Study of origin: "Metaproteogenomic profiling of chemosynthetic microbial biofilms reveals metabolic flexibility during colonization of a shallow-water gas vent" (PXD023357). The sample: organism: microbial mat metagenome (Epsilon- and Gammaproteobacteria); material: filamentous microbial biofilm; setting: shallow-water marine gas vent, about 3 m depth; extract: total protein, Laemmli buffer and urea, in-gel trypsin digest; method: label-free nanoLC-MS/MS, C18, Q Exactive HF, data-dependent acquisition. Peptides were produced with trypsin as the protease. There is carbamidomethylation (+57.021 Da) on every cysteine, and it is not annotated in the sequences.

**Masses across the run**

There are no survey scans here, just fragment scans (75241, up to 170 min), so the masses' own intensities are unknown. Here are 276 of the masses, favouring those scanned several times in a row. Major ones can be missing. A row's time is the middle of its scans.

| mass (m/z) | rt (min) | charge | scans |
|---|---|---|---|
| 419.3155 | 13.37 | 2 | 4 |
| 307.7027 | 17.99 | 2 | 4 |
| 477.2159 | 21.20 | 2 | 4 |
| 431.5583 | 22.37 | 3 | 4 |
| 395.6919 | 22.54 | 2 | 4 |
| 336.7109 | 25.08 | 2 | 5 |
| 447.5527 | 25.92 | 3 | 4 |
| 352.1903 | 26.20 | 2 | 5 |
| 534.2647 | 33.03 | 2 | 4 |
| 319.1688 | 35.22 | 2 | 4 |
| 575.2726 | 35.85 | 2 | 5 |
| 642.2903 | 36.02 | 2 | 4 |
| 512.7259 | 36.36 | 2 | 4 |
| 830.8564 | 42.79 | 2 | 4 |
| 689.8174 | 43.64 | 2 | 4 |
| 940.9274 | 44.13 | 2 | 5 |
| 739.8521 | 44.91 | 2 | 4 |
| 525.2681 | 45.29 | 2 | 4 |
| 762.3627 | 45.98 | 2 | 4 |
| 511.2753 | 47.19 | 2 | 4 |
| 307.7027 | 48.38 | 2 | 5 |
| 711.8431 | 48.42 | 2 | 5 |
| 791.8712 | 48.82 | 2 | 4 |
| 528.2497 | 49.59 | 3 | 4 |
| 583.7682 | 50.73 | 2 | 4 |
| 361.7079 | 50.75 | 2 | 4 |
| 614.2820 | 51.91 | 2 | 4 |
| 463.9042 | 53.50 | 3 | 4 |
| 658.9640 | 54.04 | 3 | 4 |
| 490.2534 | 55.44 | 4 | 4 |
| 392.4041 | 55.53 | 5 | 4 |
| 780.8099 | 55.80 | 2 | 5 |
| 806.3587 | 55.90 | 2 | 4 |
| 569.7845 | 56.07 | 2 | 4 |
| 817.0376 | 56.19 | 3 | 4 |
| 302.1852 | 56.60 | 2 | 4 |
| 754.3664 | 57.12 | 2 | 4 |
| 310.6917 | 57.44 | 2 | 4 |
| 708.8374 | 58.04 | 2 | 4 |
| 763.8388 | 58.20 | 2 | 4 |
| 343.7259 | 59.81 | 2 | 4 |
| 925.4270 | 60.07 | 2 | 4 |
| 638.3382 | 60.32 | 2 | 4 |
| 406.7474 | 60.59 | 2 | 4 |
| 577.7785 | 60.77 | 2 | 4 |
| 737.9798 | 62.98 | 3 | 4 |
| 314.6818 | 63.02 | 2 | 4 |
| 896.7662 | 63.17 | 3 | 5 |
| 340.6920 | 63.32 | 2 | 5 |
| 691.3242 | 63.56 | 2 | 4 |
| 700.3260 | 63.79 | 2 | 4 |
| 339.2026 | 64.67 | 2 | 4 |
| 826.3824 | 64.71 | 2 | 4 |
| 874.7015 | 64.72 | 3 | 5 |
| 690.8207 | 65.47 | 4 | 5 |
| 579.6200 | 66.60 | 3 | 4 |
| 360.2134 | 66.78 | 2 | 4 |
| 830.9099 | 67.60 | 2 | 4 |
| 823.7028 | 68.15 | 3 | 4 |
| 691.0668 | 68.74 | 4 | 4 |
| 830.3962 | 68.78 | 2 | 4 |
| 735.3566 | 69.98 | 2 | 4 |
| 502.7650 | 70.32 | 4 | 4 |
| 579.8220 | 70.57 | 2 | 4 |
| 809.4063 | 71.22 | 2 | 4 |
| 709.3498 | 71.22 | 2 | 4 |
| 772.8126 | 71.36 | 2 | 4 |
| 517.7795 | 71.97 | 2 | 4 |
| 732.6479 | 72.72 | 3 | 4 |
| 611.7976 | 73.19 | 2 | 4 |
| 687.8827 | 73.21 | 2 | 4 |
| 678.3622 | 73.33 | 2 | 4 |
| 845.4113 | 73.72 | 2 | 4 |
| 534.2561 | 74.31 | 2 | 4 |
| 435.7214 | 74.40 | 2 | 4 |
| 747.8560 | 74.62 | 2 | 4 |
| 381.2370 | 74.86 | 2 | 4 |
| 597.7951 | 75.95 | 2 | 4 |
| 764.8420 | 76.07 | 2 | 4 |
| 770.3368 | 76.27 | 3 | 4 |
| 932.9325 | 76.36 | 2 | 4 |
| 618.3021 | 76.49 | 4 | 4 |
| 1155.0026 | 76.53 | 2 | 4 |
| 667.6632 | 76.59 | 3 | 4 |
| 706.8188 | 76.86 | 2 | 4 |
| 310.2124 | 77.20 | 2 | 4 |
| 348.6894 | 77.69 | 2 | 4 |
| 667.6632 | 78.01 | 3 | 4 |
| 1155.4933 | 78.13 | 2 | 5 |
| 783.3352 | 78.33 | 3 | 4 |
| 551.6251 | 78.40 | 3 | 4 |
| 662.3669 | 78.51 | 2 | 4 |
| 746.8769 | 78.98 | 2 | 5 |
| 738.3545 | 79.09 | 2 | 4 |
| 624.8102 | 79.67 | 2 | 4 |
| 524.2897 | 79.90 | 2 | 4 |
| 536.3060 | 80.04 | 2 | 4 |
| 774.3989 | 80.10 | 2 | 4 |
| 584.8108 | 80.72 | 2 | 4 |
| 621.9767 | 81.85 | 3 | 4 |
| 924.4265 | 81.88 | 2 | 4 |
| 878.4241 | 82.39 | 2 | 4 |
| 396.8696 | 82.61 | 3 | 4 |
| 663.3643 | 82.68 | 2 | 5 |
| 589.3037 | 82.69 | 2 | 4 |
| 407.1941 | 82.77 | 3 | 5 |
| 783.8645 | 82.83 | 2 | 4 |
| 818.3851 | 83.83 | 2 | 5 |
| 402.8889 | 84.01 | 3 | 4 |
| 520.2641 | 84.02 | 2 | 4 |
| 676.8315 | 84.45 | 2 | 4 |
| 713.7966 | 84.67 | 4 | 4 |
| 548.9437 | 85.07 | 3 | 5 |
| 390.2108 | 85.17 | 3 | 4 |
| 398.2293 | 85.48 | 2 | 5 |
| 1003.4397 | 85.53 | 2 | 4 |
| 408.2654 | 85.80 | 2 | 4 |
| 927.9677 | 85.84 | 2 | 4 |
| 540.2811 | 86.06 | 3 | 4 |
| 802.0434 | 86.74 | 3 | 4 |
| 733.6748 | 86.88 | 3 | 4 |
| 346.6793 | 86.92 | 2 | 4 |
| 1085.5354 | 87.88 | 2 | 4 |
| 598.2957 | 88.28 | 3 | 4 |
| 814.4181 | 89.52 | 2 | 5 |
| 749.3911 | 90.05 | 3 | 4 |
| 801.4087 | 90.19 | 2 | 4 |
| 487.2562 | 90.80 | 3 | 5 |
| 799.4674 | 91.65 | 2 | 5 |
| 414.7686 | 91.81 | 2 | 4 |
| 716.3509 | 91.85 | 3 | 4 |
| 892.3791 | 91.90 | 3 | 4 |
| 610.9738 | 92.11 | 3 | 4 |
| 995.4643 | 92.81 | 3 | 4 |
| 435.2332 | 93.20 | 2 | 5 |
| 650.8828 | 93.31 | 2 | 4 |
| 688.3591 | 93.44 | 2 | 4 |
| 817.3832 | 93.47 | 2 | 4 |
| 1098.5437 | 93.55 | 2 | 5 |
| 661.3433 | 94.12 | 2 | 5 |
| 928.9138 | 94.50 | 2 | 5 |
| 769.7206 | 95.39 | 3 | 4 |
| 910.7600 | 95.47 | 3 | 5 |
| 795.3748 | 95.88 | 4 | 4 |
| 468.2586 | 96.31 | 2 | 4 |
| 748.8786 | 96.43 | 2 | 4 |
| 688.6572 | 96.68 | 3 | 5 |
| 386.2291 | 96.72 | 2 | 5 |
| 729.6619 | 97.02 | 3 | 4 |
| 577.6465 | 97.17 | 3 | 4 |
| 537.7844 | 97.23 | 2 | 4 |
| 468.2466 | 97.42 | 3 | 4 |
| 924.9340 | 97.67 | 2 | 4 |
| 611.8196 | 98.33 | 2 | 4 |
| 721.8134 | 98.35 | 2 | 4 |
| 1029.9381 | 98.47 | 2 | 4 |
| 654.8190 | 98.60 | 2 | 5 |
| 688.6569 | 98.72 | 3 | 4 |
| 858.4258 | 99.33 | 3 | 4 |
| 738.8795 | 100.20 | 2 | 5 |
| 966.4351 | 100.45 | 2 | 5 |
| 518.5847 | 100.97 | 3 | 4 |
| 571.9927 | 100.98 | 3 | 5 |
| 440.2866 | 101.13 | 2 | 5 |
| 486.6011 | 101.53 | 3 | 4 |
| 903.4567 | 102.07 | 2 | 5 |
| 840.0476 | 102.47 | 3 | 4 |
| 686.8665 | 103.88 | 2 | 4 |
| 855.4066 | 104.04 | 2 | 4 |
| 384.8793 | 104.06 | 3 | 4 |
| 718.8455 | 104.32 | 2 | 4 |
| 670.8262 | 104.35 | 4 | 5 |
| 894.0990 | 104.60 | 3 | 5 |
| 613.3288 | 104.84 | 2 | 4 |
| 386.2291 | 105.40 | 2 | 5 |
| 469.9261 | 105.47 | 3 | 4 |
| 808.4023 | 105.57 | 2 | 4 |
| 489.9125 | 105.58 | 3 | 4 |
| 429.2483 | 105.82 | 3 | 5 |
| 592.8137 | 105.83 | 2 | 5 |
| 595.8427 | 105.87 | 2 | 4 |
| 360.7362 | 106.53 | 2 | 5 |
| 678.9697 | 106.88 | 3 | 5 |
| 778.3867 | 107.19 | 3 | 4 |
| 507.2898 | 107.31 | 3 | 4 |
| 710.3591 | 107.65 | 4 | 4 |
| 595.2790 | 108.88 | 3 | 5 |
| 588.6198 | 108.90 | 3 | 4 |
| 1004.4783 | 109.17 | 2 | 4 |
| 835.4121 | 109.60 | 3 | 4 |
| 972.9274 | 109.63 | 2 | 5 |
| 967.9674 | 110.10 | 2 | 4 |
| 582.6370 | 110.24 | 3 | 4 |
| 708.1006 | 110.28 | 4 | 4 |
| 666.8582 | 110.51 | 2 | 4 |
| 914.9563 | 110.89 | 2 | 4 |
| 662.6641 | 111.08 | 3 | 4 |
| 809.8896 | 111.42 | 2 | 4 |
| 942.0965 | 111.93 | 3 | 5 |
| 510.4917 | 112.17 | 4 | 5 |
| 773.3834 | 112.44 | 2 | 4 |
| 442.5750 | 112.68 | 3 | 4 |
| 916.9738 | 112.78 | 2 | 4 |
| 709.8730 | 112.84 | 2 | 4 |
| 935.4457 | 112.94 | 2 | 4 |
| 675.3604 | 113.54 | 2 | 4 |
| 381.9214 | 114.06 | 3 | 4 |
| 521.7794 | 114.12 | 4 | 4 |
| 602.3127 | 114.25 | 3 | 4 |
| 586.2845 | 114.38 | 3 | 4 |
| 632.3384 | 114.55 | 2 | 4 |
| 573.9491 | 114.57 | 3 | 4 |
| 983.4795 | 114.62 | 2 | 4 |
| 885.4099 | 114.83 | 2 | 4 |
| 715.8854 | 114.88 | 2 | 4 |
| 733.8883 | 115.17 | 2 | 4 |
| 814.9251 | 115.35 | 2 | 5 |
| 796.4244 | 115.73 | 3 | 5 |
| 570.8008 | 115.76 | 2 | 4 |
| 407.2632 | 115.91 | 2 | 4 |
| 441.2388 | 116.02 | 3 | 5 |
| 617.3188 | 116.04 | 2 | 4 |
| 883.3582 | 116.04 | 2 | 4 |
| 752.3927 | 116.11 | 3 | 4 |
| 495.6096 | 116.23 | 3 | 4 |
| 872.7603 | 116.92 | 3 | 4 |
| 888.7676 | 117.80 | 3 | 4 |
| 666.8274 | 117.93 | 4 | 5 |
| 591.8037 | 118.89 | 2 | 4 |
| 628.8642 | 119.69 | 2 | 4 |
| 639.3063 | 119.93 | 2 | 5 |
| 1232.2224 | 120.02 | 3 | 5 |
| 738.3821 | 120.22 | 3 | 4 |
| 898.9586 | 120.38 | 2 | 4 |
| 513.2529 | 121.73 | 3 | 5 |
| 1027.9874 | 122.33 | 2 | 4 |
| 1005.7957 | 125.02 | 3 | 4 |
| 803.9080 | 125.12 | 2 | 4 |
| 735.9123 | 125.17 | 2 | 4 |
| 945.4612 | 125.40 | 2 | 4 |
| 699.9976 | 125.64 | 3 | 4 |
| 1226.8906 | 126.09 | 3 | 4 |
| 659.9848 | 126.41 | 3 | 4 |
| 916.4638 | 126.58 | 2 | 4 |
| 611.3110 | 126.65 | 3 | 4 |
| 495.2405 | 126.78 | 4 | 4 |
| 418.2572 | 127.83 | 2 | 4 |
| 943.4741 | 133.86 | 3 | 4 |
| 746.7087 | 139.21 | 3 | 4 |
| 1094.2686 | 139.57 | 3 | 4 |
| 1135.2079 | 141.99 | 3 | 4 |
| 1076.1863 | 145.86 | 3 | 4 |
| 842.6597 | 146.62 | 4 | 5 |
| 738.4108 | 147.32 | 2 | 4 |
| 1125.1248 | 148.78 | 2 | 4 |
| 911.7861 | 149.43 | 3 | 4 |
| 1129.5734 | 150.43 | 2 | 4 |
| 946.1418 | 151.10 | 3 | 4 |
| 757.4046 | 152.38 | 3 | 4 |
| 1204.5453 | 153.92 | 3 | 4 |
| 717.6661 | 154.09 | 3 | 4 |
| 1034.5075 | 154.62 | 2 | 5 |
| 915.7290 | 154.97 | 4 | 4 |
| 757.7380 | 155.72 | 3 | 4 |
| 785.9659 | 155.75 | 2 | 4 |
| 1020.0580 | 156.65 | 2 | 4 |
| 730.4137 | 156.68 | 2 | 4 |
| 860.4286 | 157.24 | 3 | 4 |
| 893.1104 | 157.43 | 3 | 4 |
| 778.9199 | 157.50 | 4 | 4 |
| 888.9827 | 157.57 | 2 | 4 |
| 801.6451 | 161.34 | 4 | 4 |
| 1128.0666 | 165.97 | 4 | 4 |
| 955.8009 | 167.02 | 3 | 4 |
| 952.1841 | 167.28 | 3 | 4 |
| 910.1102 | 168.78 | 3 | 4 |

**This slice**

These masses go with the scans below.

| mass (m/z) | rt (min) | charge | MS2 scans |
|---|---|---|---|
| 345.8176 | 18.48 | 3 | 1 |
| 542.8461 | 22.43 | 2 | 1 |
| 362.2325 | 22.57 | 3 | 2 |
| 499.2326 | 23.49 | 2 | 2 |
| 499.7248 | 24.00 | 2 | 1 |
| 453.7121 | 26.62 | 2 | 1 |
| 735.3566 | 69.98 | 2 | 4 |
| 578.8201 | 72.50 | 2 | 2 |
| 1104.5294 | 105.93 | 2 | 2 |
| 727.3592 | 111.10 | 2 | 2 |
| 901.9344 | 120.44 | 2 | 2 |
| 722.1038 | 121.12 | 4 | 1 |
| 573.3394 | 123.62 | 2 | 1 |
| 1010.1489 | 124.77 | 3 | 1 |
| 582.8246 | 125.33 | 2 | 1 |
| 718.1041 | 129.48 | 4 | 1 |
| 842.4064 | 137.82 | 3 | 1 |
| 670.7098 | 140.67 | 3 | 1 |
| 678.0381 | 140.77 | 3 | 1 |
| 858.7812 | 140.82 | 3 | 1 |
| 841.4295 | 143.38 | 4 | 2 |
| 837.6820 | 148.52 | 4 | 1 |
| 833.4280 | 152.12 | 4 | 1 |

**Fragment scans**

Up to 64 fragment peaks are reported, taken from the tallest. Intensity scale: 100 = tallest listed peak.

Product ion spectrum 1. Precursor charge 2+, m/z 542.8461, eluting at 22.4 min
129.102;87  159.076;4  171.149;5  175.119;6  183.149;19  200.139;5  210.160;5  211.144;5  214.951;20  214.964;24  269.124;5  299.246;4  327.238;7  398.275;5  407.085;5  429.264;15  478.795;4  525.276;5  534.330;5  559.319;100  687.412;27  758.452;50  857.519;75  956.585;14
Ranking:
* KVVAKPVSTR | near certain
Annotation: 175.119 y1; 200.139 int(AK); 210.160 b2-H2O; 211.144 b2-NH3; 299.246 a3; 327.238 b3; 398.275 b4; 429.264 y8++; 478.795 y9++; 534.330 parent-NH3++; 559.319 y5; 687.412 y6; 758.452 y7; 857.519 y8; 956.585 y9

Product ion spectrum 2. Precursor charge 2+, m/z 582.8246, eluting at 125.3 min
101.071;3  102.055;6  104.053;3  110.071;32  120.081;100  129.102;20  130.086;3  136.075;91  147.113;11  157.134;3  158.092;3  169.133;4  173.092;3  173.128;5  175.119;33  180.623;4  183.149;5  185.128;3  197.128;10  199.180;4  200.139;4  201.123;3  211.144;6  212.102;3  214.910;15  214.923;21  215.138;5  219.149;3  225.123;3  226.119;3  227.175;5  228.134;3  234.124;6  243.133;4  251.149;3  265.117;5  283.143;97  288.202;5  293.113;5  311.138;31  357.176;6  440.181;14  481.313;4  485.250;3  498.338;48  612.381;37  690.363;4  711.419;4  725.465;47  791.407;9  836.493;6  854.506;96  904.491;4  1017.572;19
Ranking:
* FYELNPILR | near certain
Annotation: 102.055 immonium E; 120.081 immonium F; 136.075 immonium Y; 158.092 y1-NH3; 175.119 y1; 183.149 int(PI-CO); 199.180 int(IL-CO); 200.139 int(LN-CO); 211.144 int(PI); 212.102 int(NP); 215.138 int(EL-CO); 225.123 int(EL-H2O); 227.175 int(IL); 228.134 int(LN); 243.133 int(EL); 265.117 int(YE-CO); 283.143 a2; 288.202 y2; 293.113 int(YE); 311.138 b2; 357.176 int(ELN); 440.181 b3; 481.313 y4-NH3; 498.338 y4; 612.381 y5; 725.465 y6; 836.493 y7-H2O; 854.506 y7; 1017.572 y8

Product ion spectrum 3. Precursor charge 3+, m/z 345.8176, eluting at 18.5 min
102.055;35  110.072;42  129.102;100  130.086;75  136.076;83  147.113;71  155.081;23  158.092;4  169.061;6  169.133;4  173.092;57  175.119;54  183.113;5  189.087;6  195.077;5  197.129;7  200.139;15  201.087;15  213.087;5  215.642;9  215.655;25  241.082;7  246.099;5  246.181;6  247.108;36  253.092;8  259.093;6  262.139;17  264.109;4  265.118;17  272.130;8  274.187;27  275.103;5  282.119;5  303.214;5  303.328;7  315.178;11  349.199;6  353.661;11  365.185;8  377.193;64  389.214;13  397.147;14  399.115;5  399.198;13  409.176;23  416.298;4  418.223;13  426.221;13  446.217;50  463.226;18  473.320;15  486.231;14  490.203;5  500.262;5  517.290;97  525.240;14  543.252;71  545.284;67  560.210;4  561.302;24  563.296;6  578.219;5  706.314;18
Ranking:
* AEEYGSHDK | near certain
Annotation: 102.055 immonium E; 110.072 immonium H; 129.102 y1-H2O; 130.086 y1-NH3; 136.076 immonium Y; 147.113 y1; 173.092 a2; 201.087 b2; 262.139 y2; 264.109 int(GSH-H2O); 272.130 y5++; 282.119 int(GSH); 353.661 y6++; 397.147 int(GSHD); 399.198 y3; 409.176 y7-H2O++; 486.231 y4; 525.240 y5-H2O; 543.252 y5; 706.314 y6

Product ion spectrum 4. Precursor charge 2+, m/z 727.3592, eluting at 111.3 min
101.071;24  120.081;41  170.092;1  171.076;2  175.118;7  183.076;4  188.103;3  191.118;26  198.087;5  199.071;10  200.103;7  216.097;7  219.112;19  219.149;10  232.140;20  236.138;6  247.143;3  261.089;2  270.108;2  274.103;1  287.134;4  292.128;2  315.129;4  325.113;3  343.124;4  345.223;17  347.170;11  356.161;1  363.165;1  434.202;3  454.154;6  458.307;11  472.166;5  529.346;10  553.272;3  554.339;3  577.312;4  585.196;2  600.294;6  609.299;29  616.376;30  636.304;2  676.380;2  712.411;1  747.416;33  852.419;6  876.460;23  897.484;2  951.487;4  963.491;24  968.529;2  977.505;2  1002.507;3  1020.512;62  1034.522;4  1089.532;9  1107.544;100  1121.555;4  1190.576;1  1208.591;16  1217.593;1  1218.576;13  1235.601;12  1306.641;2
Ranking:
* FAQSGSEMSALLGR | near certain
Annotation: 101.071 immonium Q; 120.081 immonium F; 175.118 y1; 188.103 int(QS-CO); 191.118 a2; 198.087 int(QS-H2O); 200.103 int(AQ); 216.097 int(QS); 219.112 b2; 232.140 y2; 261.089 int(EM); 274.103 int(GSE); 287.134 int(AQS); 345.223 y3; 347.170 b3; 434.202 b4; 458.307 y4; 529.346 y5; 609.299 y12-H2O++; 616.376 y6; 747.416 y7; 876.460 y8; 963.491 y9; 1002.507 y10-H2O; 1020.512 y10; 1089.532 y11-H2O; 1107.544 y11; 1217.593 y12-H2O; 1218.576 y12-NH3; 1235.601 y12; 1306.641 y13
Likely interfering peptide: ENITKPVVAFIAGQSAPPGKR, charge 3, m/z 727.41; its peaks: 554.339 y5; 712.411 y7; 897.484 y9; 968.529 y10

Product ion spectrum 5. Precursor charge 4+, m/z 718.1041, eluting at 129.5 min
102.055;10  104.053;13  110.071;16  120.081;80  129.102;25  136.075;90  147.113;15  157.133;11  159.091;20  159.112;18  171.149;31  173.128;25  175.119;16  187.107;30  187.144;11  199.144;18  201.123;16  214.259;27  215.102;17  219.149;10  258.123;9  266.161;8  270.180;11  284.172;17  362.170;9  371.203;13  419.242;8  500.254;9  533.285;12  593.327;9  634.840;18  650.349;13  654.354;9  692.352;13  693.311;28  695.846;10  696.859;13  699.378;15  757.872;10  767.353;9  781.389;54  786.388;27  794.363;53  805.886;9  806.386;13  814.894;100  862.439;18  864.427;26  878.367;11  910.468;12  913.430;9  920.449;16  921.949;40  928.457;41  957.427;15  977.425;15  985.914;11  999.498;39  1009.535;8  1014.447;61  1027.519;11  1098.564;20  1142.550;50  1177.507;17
Ranking:
* KITSYGMFVDVGGMDGLVHYSQISHK | near certain
Annotation: 104.053 immonium M; 110.071 immonium H; 120.081 immonium F; 129.102 y1-H2O; 136.075 immonium Y; 147.113 y1; 173.128 int(IS-CO); 187.107 int(VD-CO); 201.123 int(IS); 215.102 int(VD); 266.161 y2-H2O; 284.172 y2; 362.170 int(FVD); 371.203 y3; 500.254 y8++; 593.327 b5; 634.840 y11++; 650.349 b6; 692.352 y12++; 699.378 y6; 757.872 y13++; 781.389 b7; 786.388 y14++; 805.886 y15-H2O++; 806.386 y15-NH3++; 814.894 y15++; 862.439 y7; 864.427 y16++; 913.430 y17-NH3++; 921.949 y17++; 928.457 b8; 999.498 y8; 1027.519 b9; 1098.564 y9; 1142.550 b10
Likely interfering peptide: VVAWYDNEYGYTCNMLR, charge 3, m/z 718.65; its peaks: 175.119 y1; 199.144 b2; 270.180 b3; 419.242 y3; 533.285 y4; 693.311 y5; 794.363 y6; 957.427 y7; 1014.447 y8; 1177.507 y9

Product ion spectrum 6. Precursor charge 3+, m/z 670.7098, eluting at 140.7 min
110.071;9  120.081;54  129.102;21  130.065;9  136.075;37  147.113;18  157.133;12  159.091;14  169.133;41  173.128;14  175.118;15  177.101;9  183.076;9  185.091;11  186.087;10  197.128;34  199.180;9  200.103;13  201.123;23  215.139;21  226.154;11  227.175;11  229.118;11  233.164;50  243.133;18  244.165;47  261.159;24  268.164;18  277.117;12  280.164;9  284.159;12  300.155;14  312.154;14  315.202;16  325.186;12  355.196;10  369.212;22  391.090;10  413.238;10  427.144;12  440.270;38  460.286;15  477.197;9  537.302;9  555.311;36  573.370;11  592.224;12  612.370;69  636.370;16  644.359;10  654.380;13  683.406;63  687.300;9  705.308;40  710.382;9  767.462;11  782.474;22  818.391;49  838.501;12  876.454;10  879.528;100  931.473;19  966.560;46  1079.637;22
Ranking:
* IFEEADLILSPVAPTVAPK | near certain
Annotation: 120.081 immonium F; 129.102 y1-H2O; 147.113 y1; 169.133 int(PV-CO); 173.128 int(LS-CO); 185.091 int(SP); 197.128 int(PV); 199.180 int(LI-CO); 201.123 int(LS); 226.154 y2-H2O; 227.175 int(LI); 229.118 int(DL); 233.164 a2; 244.165 y2; 261.159 b2; 268.164 int(PVA); 277.117 int(FE); 284.159 int(SPV); 300.155 int(ADL); 315.202 y3; 355.196 int(SPVA); 369.212 int(VAPT); 413.238 int(ADLI); 440.270 y9++; 477.197 int(FEEA); 612.370 y6; 683.406 y7; 687.300 b6-H2O; 705.308 b6; 782.474 y8; 818.391 b7; 879.528 y9; 931.473 b8; 966.560 y10; 1079.637 y11

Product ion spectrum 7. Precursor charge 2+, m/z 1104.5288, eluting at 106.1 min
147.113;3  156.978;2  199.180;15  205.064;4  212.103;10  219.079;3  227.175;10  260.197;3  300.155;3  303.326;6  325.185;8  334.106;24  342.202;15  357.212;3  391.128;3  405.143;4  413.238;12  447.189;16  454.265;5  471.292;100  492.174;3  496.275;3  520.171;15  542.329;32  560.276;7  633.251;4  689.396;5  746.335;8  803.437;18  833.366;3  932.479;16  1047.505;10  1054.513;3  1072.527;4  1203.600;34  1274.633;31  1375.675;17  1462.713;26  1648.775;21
Ranking: not identified

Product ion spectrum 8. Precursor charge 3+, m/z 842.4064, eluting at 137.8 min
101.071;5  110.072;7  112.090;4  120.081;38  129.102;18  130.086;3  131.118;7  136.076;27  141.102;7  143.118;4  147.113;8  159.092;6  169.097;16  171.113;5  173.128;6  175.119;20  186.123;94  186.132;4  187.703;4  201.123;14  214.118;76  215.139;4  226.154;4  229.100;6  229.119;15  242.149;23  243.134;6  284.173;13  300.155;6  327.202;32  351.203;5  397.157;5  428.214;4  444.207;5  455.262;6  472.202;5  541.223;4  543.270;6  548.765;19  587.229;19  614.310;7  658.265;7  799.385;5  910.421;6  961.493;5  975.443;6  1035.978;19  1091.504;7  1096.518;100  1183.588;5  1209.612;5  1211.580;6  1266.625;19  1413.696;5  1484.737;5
Ranking:
* NVLQPMGWDAFGLPAENAAMQHK | near certain
Annotation: 101.071 immonium Q; 110.072 immonium H; 120.081 immonium F; 129.102 y1-H2O; 130.086 y1-NH3; 141.102 int(PA-CO); 143.118 int(GL-CO); 147.113 y1; 159.092 immonium W; 169.097 int(PA); 171.113 int(GL); 186.123 a2; 214.118 b2; 229.100 int(PM); 242.149 int(LQ); 284.173 y2; 327.202 b3; 455.262 b4; 472.202 int(PMGW); 543.270 y4; 548.765 y10++; 587.229 int(PMGWD); 614.310 y5; 658.265 int(PMGWDA); 799.385 y7; 910.421 y8-H2O; 1035.978 y19++; 1091.504 y20-NH3++; 1096.518 y10; 1209.612 y11; 1266.625 y12; 1413.696 y13; 1484.737 y14

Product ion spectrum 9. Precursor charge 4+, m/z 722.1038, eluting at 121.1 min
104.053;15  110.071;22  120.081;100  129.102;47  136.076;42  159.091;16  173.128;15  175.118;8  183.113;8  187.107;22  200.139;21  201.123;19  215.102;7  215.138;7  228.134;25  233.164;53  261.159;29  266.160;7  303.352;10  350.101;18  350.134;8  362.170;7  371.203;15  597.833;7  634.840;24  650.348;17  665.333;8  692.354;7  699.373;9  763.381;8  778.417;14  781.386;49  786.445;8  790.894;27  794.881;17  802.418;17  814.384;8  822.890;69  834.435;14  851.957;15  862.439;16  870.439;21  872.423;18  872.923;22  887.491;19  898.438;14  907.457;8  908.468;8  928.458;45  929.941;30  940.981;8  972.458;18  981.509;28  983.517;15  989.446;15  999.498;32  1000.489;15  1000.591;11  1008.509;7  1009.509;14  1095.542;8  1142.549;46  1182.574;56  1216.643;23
Against scan 5, the neutral mass is about 16.00 Da heavier. The peaks in common include that scan's b8, b10, y3, y6, y7, y8, y11++ and y12++. Moved by the same mass, divided by the ion's charge: scan 5's y15++ to 822.890, y16++ to 872.423, y17++ to 929.941.
Ranking:
* KITSYGMFVDVGGM[+15.9949]DGLVHYSQISHK | very likely
Annotation: 104.053 immonium M; 110.071 immonium H; 120.081 immonium F; 129.102 y1-H2O; 136.076 immonium Y; 173.128 int(IS-CO); 183.113 int(IS-H2O); 187.107 int(VD-CO); 201.123 int(IS); 215.102 int(VD); 215.138 int(IT); 266.160 y2-H2O; 362.170 int(FVD); 371.203 y3; 634.840 y11++; 650.348 b6; 692.354 y12++; 699.373 y6; 763.381 b7-H2O; 781.386 b7; 790.894 y15-CH4SO++; 814.384 y15-NH3++; 822.890 y15++; 862.439 y7; 872.423 y16++; 872.923 y16++ isotope; 928.458 b8; 929.941 y17++; 999.498 y8; 1009.509 b9-H2O; 1142.549 b10

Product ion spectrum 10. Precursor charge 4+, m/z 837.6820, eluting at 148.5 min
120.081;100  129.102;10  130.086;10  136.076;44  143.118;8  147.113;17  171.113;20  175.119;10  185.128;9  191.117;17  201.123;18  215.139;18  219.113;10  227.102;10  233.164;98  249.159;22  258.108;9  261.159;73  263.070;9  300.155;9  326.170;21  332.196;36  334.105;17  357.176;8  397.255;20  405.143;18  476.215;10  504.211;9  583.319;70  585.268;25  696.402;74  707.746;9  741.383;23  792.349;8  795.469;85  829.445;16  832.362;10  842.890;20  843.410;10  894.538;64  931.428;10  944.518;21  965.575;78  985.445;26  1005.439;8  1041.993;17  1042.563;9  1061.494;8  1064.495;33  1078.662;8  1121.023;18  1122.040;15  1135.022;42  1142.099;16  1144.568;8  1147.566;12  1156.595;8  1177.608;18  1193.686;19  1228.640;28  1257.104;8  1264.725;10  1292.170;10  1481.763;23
Ranking:
* FLAADM[+15.9949]VQTANSGHPGAPMGLADIAVVLGEHLK as its M+1 isotope | near certain
Annotation: 120.081 immonium F; 129.102 y1-H2O; 130.086 y1-NH3; 143.118 int(GL-CO); 147.113 y1; 171.113 int(GL); 185.128 int(LA); 233.164 a2; 258.108 int(AAD); 261.159 b2; 263.070 int(DM[+15.9949]); 300.155 int(LAD); 332.196 b3; 334.105 int(ADM[+15.9949]); 357.176 int(GLAD); 397.255 y3; 405.143 int(AADM[+15.9949]); 476.215 int(M[+15.9949]VQT); 583.319 y5; 585.268 int(PMGLAD); 696.402 y6; 795.469 y7; 842.890 b17++; 894.538 y8; 944.518 y19++; 965.575 y9; 985.445 b20++; 1041.993 b21++; 1078.662 y10; 1135.022 b23++; 1142.099 y23++; 1177.608 y24++; 1193.686 y11; 1264.725 y12; 1292.170 y26++

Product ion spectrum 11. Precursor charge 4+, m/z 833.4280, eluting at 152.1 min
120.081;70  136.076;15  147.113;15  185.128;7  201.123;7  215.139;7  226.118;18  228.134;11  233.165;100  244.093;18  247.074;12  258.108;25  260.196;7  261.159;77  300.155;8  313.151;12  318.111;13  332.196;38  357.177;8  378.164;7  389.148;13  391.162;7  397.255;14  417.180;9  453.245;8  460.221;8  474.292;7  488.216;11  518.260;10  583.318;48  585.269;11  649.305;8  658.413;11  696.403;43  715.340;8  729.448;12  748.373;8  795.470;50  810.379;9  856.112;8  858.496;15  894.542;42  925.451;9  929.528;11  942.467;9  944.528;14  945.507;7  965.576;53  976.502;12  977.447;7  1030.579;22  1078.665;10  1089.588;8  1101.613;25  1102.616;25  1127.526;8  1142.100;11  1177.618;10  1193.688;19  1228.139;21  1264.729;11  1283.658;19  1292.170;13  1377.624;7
Ranking:
* FLAADMVQTANSGHPGAPMGLADIAVVLGEHLK | near certain
Annotation: 120.081 immonium F; 147.113 y1; 185.128 int(LA); 226.118 int(PGA); 228.134 int(VQ); 233.165 a2; 247.074 int(DM); 258.108 int(AAD); 260.196 y2; 261.159 b2; 300.155 int(LAD); 318.111 int(ADM); 332.196 b3; 357.177 int(GLAD); 389.148 int(AADM); 397.255 y3; 417.180 int(ADMV); 460.221 int(MVQT); 474.292 y9-H2O++; 518.260 b5; 583.318 y5; 585.269 int(PMGLAD); 649.305 b6; 696.403 y6; 748.373 b7; 795.470 y7; 894.542 y8; 944.528 y19++; 965.576 y9; 977.447 b20++; 1078.665 y10; 1142.100 y23++; 1177.618 y24++; 1193.688 y11; 1228.139 y25++; 1264.729 y12; 1283.658 y26-NH3++; 1292.170 y26++

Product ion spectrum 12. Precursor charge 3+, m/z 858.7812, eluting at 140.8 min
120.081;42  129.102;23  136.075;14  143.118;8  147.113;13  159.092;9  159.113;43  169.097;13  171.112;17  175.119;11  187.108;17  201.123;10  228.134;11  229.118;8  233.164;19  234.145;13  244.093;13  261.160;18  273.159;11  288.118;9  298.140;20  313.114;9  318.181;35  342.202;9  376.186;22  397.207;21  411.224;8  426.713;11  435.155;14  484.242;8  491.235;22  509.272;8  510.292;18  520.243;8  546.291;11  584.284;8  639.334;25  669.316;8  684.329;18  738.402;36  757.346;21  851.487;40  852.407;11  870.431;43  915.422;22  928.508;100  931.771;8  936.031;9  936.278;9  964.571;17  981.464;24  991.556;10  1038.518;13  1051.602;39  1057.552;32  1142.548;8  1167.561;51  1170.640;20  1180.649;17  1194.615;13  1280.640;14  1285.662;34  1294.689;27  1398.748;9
Ranking:
* SVPDRSDLPAEINESLIVELYSK | near certain
Annotation: 129.102 y1-H2O; 136.075 immonium Y; 147.113 y1; 159.113 a2; 169.097 b2-H2O; 187.108 b2; 201.123 int(SL); 228.134 int(IN); 229.118 int(DL); 234.145 y2; 244.093 int(NE); 298.140 int(PAE); 342.202 int(IVE); 397.207 y3; 411.224 int(LPAE); 426.713 b8-H2O++; 484.242 b9++; 510.292 y4; 584.284 b11++; 639.334 y5; 684.329 int(PDRSDL); 738.402 y6; 757.346 b7; 851.487 y7; 870.431 b8; 964.571 y8; 1038.518 b10; 1051.602 y9; 1167.561 b11; 1180.649 y10; 1194.615 y21++; 1280.640 b12; 1294.689 y11

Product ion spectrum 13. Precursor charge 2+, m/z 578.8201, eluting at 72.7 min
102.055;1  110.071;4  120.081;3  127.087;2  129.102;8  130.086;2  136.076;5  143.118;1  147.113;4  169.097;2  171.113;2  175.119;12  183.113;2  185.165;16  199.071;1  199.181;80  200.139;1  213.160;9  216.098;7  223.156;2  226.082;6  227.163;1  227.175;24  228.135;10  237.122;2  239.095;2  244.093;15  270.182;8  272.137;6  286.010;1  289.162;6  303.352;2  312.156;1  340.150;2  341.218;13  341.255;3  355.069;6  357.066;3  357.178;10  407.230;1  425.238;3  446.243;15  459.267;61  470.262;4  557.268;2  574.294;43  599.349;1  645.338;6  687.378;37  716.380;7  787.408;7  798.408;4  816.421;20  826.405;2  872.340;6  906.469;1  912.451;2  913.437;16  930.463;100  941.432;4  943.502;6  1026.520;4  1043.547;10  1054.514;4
Ranking:
* IINEIDGINR | near certain
Annotation: 102.055 immonium E; 143.118 int(GI-CO); 171.113 int(GI); 175.119 y1; 199.181 a2; 200.139 int(IN-CO); 216.098 int(NE-CO); 226.082 int(NE-H2O); 227.175 b2; 228.135 int(IN); 244.093 int(NE); 272.137 y2-NH3; 289.162 y2; 341.218 b3; 357.178 int(INE); 459.267 y4; 470.262 b4; 557.268 y5-NH3; 574.294 y5; 687.378 y6; 798.408 y7-H2O; 816.421 y7; 912.451 y8-H2O; 913.437 y8-NH3; 930.463 y8; 1026.520 y9-NH3; 1043.547 y9

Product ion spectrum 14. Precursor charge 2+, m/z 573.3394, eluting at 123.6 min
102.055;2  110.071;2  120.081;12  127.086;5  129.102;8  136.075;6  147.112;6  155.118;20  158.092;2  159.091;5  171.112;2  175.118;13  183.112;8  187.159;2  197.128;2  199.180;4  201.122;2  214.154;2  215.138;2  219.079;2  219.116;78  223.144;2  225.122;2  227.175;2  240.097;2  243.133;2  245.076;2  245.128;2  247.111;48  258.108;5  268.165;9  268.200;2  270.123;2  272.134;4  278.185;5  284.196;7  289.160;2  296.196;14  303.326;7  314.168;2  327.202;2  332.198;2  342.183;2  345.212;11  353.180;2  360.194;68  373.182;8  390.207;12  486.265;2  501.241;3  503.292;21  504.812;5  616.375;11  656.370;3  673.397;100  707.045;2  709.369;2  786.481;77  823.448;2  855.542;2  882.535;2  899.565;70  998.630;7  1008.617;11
Ranking:
* M[+15.9949]VLLGIITNR | near certain
Annotation: 158.092 y1-NH3; 171.112 int(LG); 175.118 y1; 183.112 b2-CH4SO; 197.128 int(IT-H2O); 199.180 int(LL-CO); 215.138 int(IT); 219.116 a2; 227.175 int(LL); 247.111 b2; 272.134 y2-NH3; 284.196 int(LLG); 289.160 y2; 296.196 b3-CH4SO; 332.198 a3; 342.183 b3-H2O; 360.194 b3; 373.182 y3-NH3; 390.207 y3; 486.265 y4-NH3; 503.292 y4; 616.375 y5; 656.370 y6-NH3; 673.397 y6; 786.481 y7; 882.535 y8-NH3; 899.565 y8; 998.630 y9

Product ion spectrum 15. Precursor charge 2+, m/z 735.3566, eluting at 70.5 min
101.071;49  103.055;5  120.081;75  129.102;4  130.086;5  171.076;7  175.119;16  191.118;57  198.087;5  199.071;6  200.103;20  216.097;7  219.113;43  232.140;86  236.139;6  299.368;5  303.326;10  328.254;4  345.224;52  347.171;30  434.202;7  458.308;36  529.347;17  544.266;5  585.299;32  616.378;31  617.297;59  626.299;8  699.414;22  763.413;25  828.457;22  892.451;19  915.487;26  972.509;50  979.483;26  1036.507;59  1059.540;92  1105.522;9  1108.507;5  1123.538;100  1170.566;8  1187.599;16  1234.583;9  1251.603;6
Compared with scan 4, the neutral mass is about 15.99 Da heavier. The peaks in common include scan 4's b3, b4, y1, y2, y3, y4, y5 and y6. Shifted by that mass: that scan's y7 to 763.413, y8 to 892.451, y9 to 979.483, y10 to 1036.507, y11 to 1123.538.
Ranking:
* FAQSGSEM[+15.9949]SALLGR | near certain
Annotation: 101.071 immonium Q; 120.081 immonium F; 175.119 y1; 191.118 a2; 198.087 int(QS-H2O); 200.103 int(AQ); 216.097 int(QS); 219.113 b2; 232.140 y2; 345.224 y3; 347.171 b3; 434.202 b4; 458.308 y4; 529.347 y5; 616.378 y6; 617.297 y12-H2O++; 626.299 y12++; 699.414 y7-CH4SO; 763.413 y7; 828.457 y8-CH4SO; 892.451 y8; 915.487 y9-CH4SO; 972.509 y10-CH4SO; 979.483 y9; 1036.507 y10; 1059.540 y11-CH4SO; 1105.522 y11-H2O; 1123.538 y11; 1187.599 y12-CH4SO; 1234.583 y12-NH3; 1251.603 y12

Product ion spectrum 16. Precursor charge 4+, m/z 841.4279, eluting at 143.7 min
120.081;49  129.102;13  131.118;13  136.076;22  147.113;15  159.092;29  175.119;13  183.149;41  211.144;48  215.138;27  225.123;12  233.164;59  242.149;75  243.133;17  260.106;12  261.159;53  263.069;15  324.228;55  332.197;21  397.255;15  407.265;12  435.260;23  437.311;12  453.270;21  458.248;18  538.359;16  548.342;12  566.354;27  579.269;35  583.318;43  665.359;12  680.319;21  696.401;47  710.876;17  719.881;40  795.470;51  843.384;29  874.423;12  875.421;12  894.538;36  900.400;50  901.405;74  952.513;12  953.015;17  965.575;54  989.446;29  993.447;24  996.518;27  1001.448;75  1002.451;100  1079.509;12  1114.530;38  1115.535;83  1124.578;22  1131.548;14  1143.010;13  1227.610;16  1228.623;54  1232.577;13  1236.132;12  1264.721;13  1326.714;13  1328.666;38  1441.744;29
Compared with scan 11, this peptide measures about 32.00 Da heavier. Shared peaks include scan 11's y1, y3, y5, y6, y7, y8, y9 and y12. Shifted by that mass, divided by the ion's charge: that scan's b20++ to 993.447.
Ranking:
* FLAADM[+15.9949]VQTANSGHPGAPM[+15.9949]GLADIAVVLGEHLK | very likely
Annotation: 120.081 immonium F; 129.102 y1-H2O; 147.113 y1; 233.164 a2; 242.149 int(GLA); 261.159 b2; 332.197 b3; 397.255 y3; 583.318 y5; 696.401 y6; 795.470 y7; 894.538 y8; 952.513 y19++; 953.015 y19++ isotope; 965.575 y9; 993.447 b20++; 1143.010 b23++; 1236.132 y25++; 1264.721 y12

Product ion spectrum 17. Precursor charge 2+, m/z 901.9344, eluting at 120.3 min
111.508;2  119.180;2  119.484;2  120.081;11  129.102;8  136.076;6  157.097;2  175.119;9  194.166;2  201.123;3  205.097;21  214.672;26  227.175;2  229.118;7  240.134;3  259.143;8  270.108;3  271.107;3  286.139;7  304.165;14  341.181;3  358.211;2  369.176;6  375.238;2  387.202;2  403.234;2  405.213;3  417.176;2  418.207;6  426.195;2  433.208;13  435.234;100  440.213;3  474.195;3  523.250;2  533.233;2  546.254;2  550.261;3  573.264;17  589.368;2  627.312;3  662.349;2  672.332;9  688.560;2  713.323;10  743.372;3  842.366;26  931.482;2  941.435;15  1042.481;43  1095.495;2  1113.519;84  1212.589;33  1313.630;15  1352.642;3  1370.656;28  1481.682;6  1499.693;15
Ranking:
* FGVEGTVATVEYDPYR | near certain
Annotation: 120.081 immonium F; 129.102 int(GV-CO); 136.076 immonium Y; 157.097 int(GV); 175.119 y1; 201.123 int(TV); 205.097 b2; 229.118 int(VE); 286.139 int(GVE); 304.165 b3; 405.213 a4; 418.207 y3-NH3; 433.208 b4; 435.234 y3; 533.233 y4-NH3; 550.261 y4; 573.264 b6-H2O; 672.332 b7-H2O; 713.323 y5; 743.372 b8-H2O; 842.366 y6; 941.435 y7; 1042.481 y8; 1113.519 y9; 1212.589 y10; 1313.630 y11; 1352.642 y12-H2O; 1370.656 y12; 1481.682 y13-H2O; 1499.693 y13

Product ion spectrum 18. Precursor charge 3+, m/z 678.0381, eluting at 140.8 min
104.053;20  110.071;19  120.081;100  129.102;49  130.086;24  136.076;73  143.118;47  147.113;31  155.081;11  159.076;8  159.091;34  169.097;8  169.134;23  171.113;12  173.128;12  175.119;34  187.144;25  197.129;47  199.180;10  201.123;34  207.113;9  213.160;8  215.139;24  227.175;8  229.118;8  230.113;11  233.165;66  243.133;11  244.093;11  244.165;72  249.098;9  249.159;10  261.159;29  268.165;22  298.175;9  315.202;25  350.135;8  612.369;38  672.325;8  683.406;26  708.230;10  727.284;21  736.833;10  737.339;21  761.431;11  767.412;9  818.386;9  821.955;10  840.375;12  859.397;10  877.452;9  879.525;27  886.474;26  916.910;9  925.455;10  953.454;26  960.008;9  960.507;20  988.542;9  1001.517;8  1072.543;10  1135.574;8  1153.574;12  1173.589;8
Against scan 6, the neutral mass is about 21.98 Da heavier. Shared peaks include scan 6's b2, y1, y2, y3, y6, y7 and y9. Shifted by that mass: scan 6's b6 to 727.284, b7 to 840.375, b8 to 953.454.
Ranking:
* IFEEADLILSPVAPTVAPK and a sodium ion in place of a proton (+21.982 Da), position not fixed by the fragments | very likely
Annotation: 120.081 immonium F; 129.102 y1-H2O; 130.086 y1-NH3; 143.118 int(VA-CO); 147.113 y1; 169.097 int(AP); 169.134 int(PV-CO); 171.113 int(VA); 173.128 int(LS-CO); 197.129 int(PV); 199.180 int(LI-CO); 201.123 int(LS); 227.175 int(LI); 229.118 int(DL); 233.165 a2; 244.165 y2; 249.159 y5-H2O++; 261.159 b2; 268.165 int(PVA); 298.175 y3-NH3; 315.202 y3; 612.369 y6; 683.406 y7; 727.284 b6; 821.955 y16++; 840.375 b7; 879.525 y9; 886.474 y17++; 953.454 b8; 960.008 y18++; 960.507 y18++ isotope; 1135.574 b10-H2O; 1153.574 b10

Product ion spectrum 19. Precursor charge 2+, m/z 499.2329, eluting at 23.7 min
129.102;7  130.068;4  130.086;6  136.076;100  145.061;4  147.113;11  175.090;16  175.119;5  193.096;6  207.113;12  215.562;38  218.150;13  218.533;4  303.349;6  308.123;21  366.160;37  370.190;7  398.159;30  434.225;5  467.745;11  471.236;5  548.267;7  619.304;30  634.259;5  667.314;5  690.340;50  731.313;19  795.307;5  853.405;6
Ranking:
* SGYAANSEAK | near certain
Annotation: 129.102 y1-H2O; 130.086 y1-NH3; 136.076 immonium Y; 145.061 b2; 147.113 y1; 218.150 y2; 308.123 b3; 434.225 y4; 548.267 y5; 619.304 y6; 690.340 y7; 853.405 y8

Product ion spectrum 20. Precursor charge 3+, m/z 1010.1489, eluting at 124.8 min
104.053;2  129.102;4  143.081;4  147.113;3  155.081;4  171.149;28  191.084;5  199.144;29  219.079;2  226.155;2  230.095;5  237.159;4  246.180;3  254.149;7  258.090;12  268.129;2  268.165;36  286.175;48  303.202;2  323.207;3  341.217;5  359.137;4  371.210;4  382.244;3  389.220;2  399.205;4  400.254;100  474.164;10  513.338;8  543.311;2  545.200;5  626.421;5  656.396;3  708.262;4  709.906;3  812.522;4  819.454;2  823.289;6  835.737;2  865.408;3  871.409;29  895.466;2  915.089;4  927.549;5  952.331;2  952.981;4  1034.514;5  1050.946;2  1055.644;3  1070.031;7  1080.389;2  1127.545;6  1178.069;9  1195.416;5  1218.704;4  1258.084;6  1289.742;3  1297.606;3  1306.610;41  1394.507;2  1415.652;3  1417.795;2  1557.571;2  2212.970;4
Ranking:
* VVSMP[+15.9949]S[+27.9949]TCAFDTQDQAYRDSVLIPGVK | toss-up
Annotation: 104.053 immonium M; 129.102 y1-H2O; 147.113 y1; 155.081 int(PG); 171.149 a2; 191.084 int(SM-CO); 199.144 b2; 219.079 int(SM); 246.180 y2; 254.149 int(PGV); 268.165 b3-H2O; 286.175 b3; 303.202 y3; 382.244 y4-H2O; 399.205 b4-H2O; 400.254 y4; 513.338 y5; 626.421 y6; 708.262 int(P[+15.9949]S[+27.9949]TCAF); 812.522 y8; 895.466 y16++; 915.089 y24+++; 927.549 y9; 952.981 y17++; 1297.606 y23-H2O++; 1306.610 y23++; 1415.652 y25++

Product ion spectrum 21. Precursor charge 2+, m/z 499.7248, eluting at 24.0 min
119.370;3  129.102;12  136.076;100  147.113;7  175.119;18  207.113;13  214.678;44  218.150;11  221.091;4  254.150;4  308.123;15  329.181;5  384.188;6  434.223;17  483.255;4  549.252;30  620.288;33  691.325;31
Compared with scan 19, this peptide measures about 0.98 Da heavier. The peaks in common include that scan's b3, y1, y2 and y4. Shifted by that mass: that scan's y5 to 549.252, y6 to 620.288, y7 to 691.325.
Ranking:
* SGYAAN[+0.9840]SEAK | near certain
Annotation: 129.102 y1-H2O; 136.076 immonium Y; 147.113 y1; 218.150 y2; 221.091 int(GY); 308.123 b3; 329.181 y3-H2O; 434.223 y4; 549.252 y5; 620.288 y6; 691.325 y7

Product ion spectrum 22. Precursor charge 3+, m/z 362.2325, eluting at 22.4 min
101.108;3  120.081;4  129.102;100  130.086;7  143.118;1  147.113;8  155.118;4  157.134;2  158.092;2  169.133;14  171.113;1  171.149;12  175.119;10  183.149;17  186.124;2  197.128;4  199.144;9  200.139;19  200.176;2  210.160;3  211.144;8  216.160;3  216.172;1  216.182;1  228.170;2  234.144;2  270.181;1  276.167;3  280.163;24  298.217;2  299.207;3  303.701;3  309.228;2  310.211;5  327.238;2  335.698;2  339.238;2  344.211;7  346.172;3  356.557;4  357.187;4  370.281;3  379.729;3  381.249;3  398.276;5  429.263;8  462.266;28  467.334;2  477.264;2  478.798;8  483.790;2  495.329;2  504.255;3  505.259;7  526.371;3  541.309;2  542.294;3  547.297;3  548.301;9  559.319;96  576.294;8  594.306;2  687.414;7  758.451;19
Same neutral mass as scan 1, at another charge and at about the same time. Recurring here: scan 1's b3, b4, y1, y5, y6, y7, y8++ and y9++.
Ranking:
* KVVAKPVSTR | near certain
Annotation: 101.108 a1; 143.118 int(VA-CO); 155.118 b3-H2O++; 158.092 y1-NH3; 169.133 int(PV-CO); 171.113 int(VA); 171.149 int(VV-CO); 175.119 y1; 197.128 int(PV); 199.144 int(VV); 200.139 int(AK); 200.176 a2; 210.160 b2-H2O; 211.144 b2-NH3; 228.170 b2; 270.181 int(VVA); 276.167 y2; 280.163 y5++; 299.207 int(VAK); 303.701 b6-NH3++; 309.228 b3-H2O; 310.211 b3-NH3; 327.238 b3; 335.698 y6-NH3++; 344.211 y6++; 346.172 y3-NH3; 356.557 parent-NH3+++; 370.281 a4; 379.729 y7++; 381.249 b4-NH3; 398.276 b4; 429.263 y8++; 462.266 y4; 478.798 y9++; 526.371 b5; 541.309 y5-H2O; 542.294 y5-NH3; 559.319 y5; 687.414 y6; 758.451 y7

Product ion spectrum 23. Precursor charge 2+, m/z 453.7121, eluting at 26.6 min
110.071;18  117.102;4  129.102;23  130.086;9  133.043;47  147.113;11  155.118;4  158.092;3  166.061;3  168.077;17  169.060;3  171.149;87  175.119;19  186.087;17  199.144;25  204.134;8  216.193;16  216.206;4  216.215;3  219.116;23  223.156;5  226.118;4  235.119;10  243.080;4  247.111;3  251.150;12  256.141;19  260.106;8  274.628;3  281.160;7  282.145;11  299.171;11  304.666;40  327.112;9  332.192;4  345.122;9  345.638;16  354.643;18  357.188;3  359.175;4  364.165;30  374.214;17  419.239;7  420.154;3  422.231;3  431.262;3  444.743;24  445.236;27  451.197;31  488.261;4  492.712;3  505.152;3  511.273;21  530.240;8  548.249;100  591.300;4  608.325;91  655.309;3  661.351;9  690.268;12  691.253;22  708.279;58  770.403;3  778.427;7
Ranking:
* VVCPSCGK | near certain
Annotation: 129.102 y1-H2O; 130.086 y1-NH3; 133.043 immonium C(cam); 147.113 y1; 171.149 a2; 199.144 b2; 204.134 y2; 260.106 int(VC); 274.628 y5++; 327.112 int(CPS-H2O); 345.122 int(CPS); 345.638 y6-H2O++; 354.643 y6++; 359.175 b3; 364.165 y3; 451.197 y4; 505.152 int(CPSC); 530.240 y5-H2O; 548.249 y5; 690.268 y6-H2O; 691.253 y6-NH3; 708.279 y6

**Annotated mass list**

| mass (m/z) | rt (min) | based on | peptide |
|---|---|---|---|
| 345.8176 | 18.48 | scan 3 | AEEYGSHDK |
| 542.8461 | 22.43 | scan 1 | KVVAKPVSTR |
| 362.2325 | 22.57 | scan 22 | KVVAKPVSTR |
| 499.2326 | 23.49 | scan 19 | SGYAANSEAK |
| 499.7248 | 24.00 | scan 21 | SGYAAN[+0.9840]SEAK |
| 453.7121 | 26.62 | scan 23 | VVCPSCGK |
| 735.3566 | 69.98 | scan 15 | FAQSGSEM[+15.9949]SALLGR |
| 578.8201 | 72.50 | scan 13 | IINEIDGINR |
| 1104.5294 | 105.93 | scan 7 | no label |
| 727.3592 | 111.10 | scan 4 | FAQSGSEMSALLGR |
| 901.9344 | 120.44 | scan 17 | FGVEGTVATVEYDPYR |
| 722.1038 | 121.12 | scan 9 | KITSYGMFVDVGGM[+15.9949]DGLVHYSQISHK |
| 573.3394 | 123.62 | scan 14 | M[+15.9949]VLLGIITNR |
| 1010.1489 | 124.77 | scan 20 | VVSMP[+15.9949]S[+27.9949]TCAFDTQDQAYRDSVLIPGVK (only a guess) |
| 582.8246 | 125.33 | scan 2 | FYELNPILR |
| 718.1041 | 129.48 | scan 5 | KITSYGMFVDVGGMDGLVHYSQISHK |
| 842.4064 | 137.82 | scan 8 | NVLQPMGWDAFGLPAENAAMQHK |
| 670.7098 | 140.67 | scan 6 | IFEEADLILSPVAPTVAPK |
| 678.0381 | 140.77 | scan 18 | IFEEADLILSPVAPTVAPK with a sodium ion in place of a proton (+21.982 Da) (unlocalised) |
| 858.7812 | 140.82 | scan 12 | SVPDRSDLPAEINESLIVELYSK |
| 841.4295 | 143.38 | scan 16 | FLAADM[+15.9949]VQTANSGHPGAPM[+15.9949]GLADIAVVLGEHLK |
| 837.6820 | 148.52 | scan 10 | FLAADM[+15.9949]VQTANSGHPGAPMGLADIAVVLGEHLK as its M+1 isotope |
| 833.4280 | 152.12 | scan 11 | FLAADMVQTANSGHPGAPMGLADIAVVLGEHLK |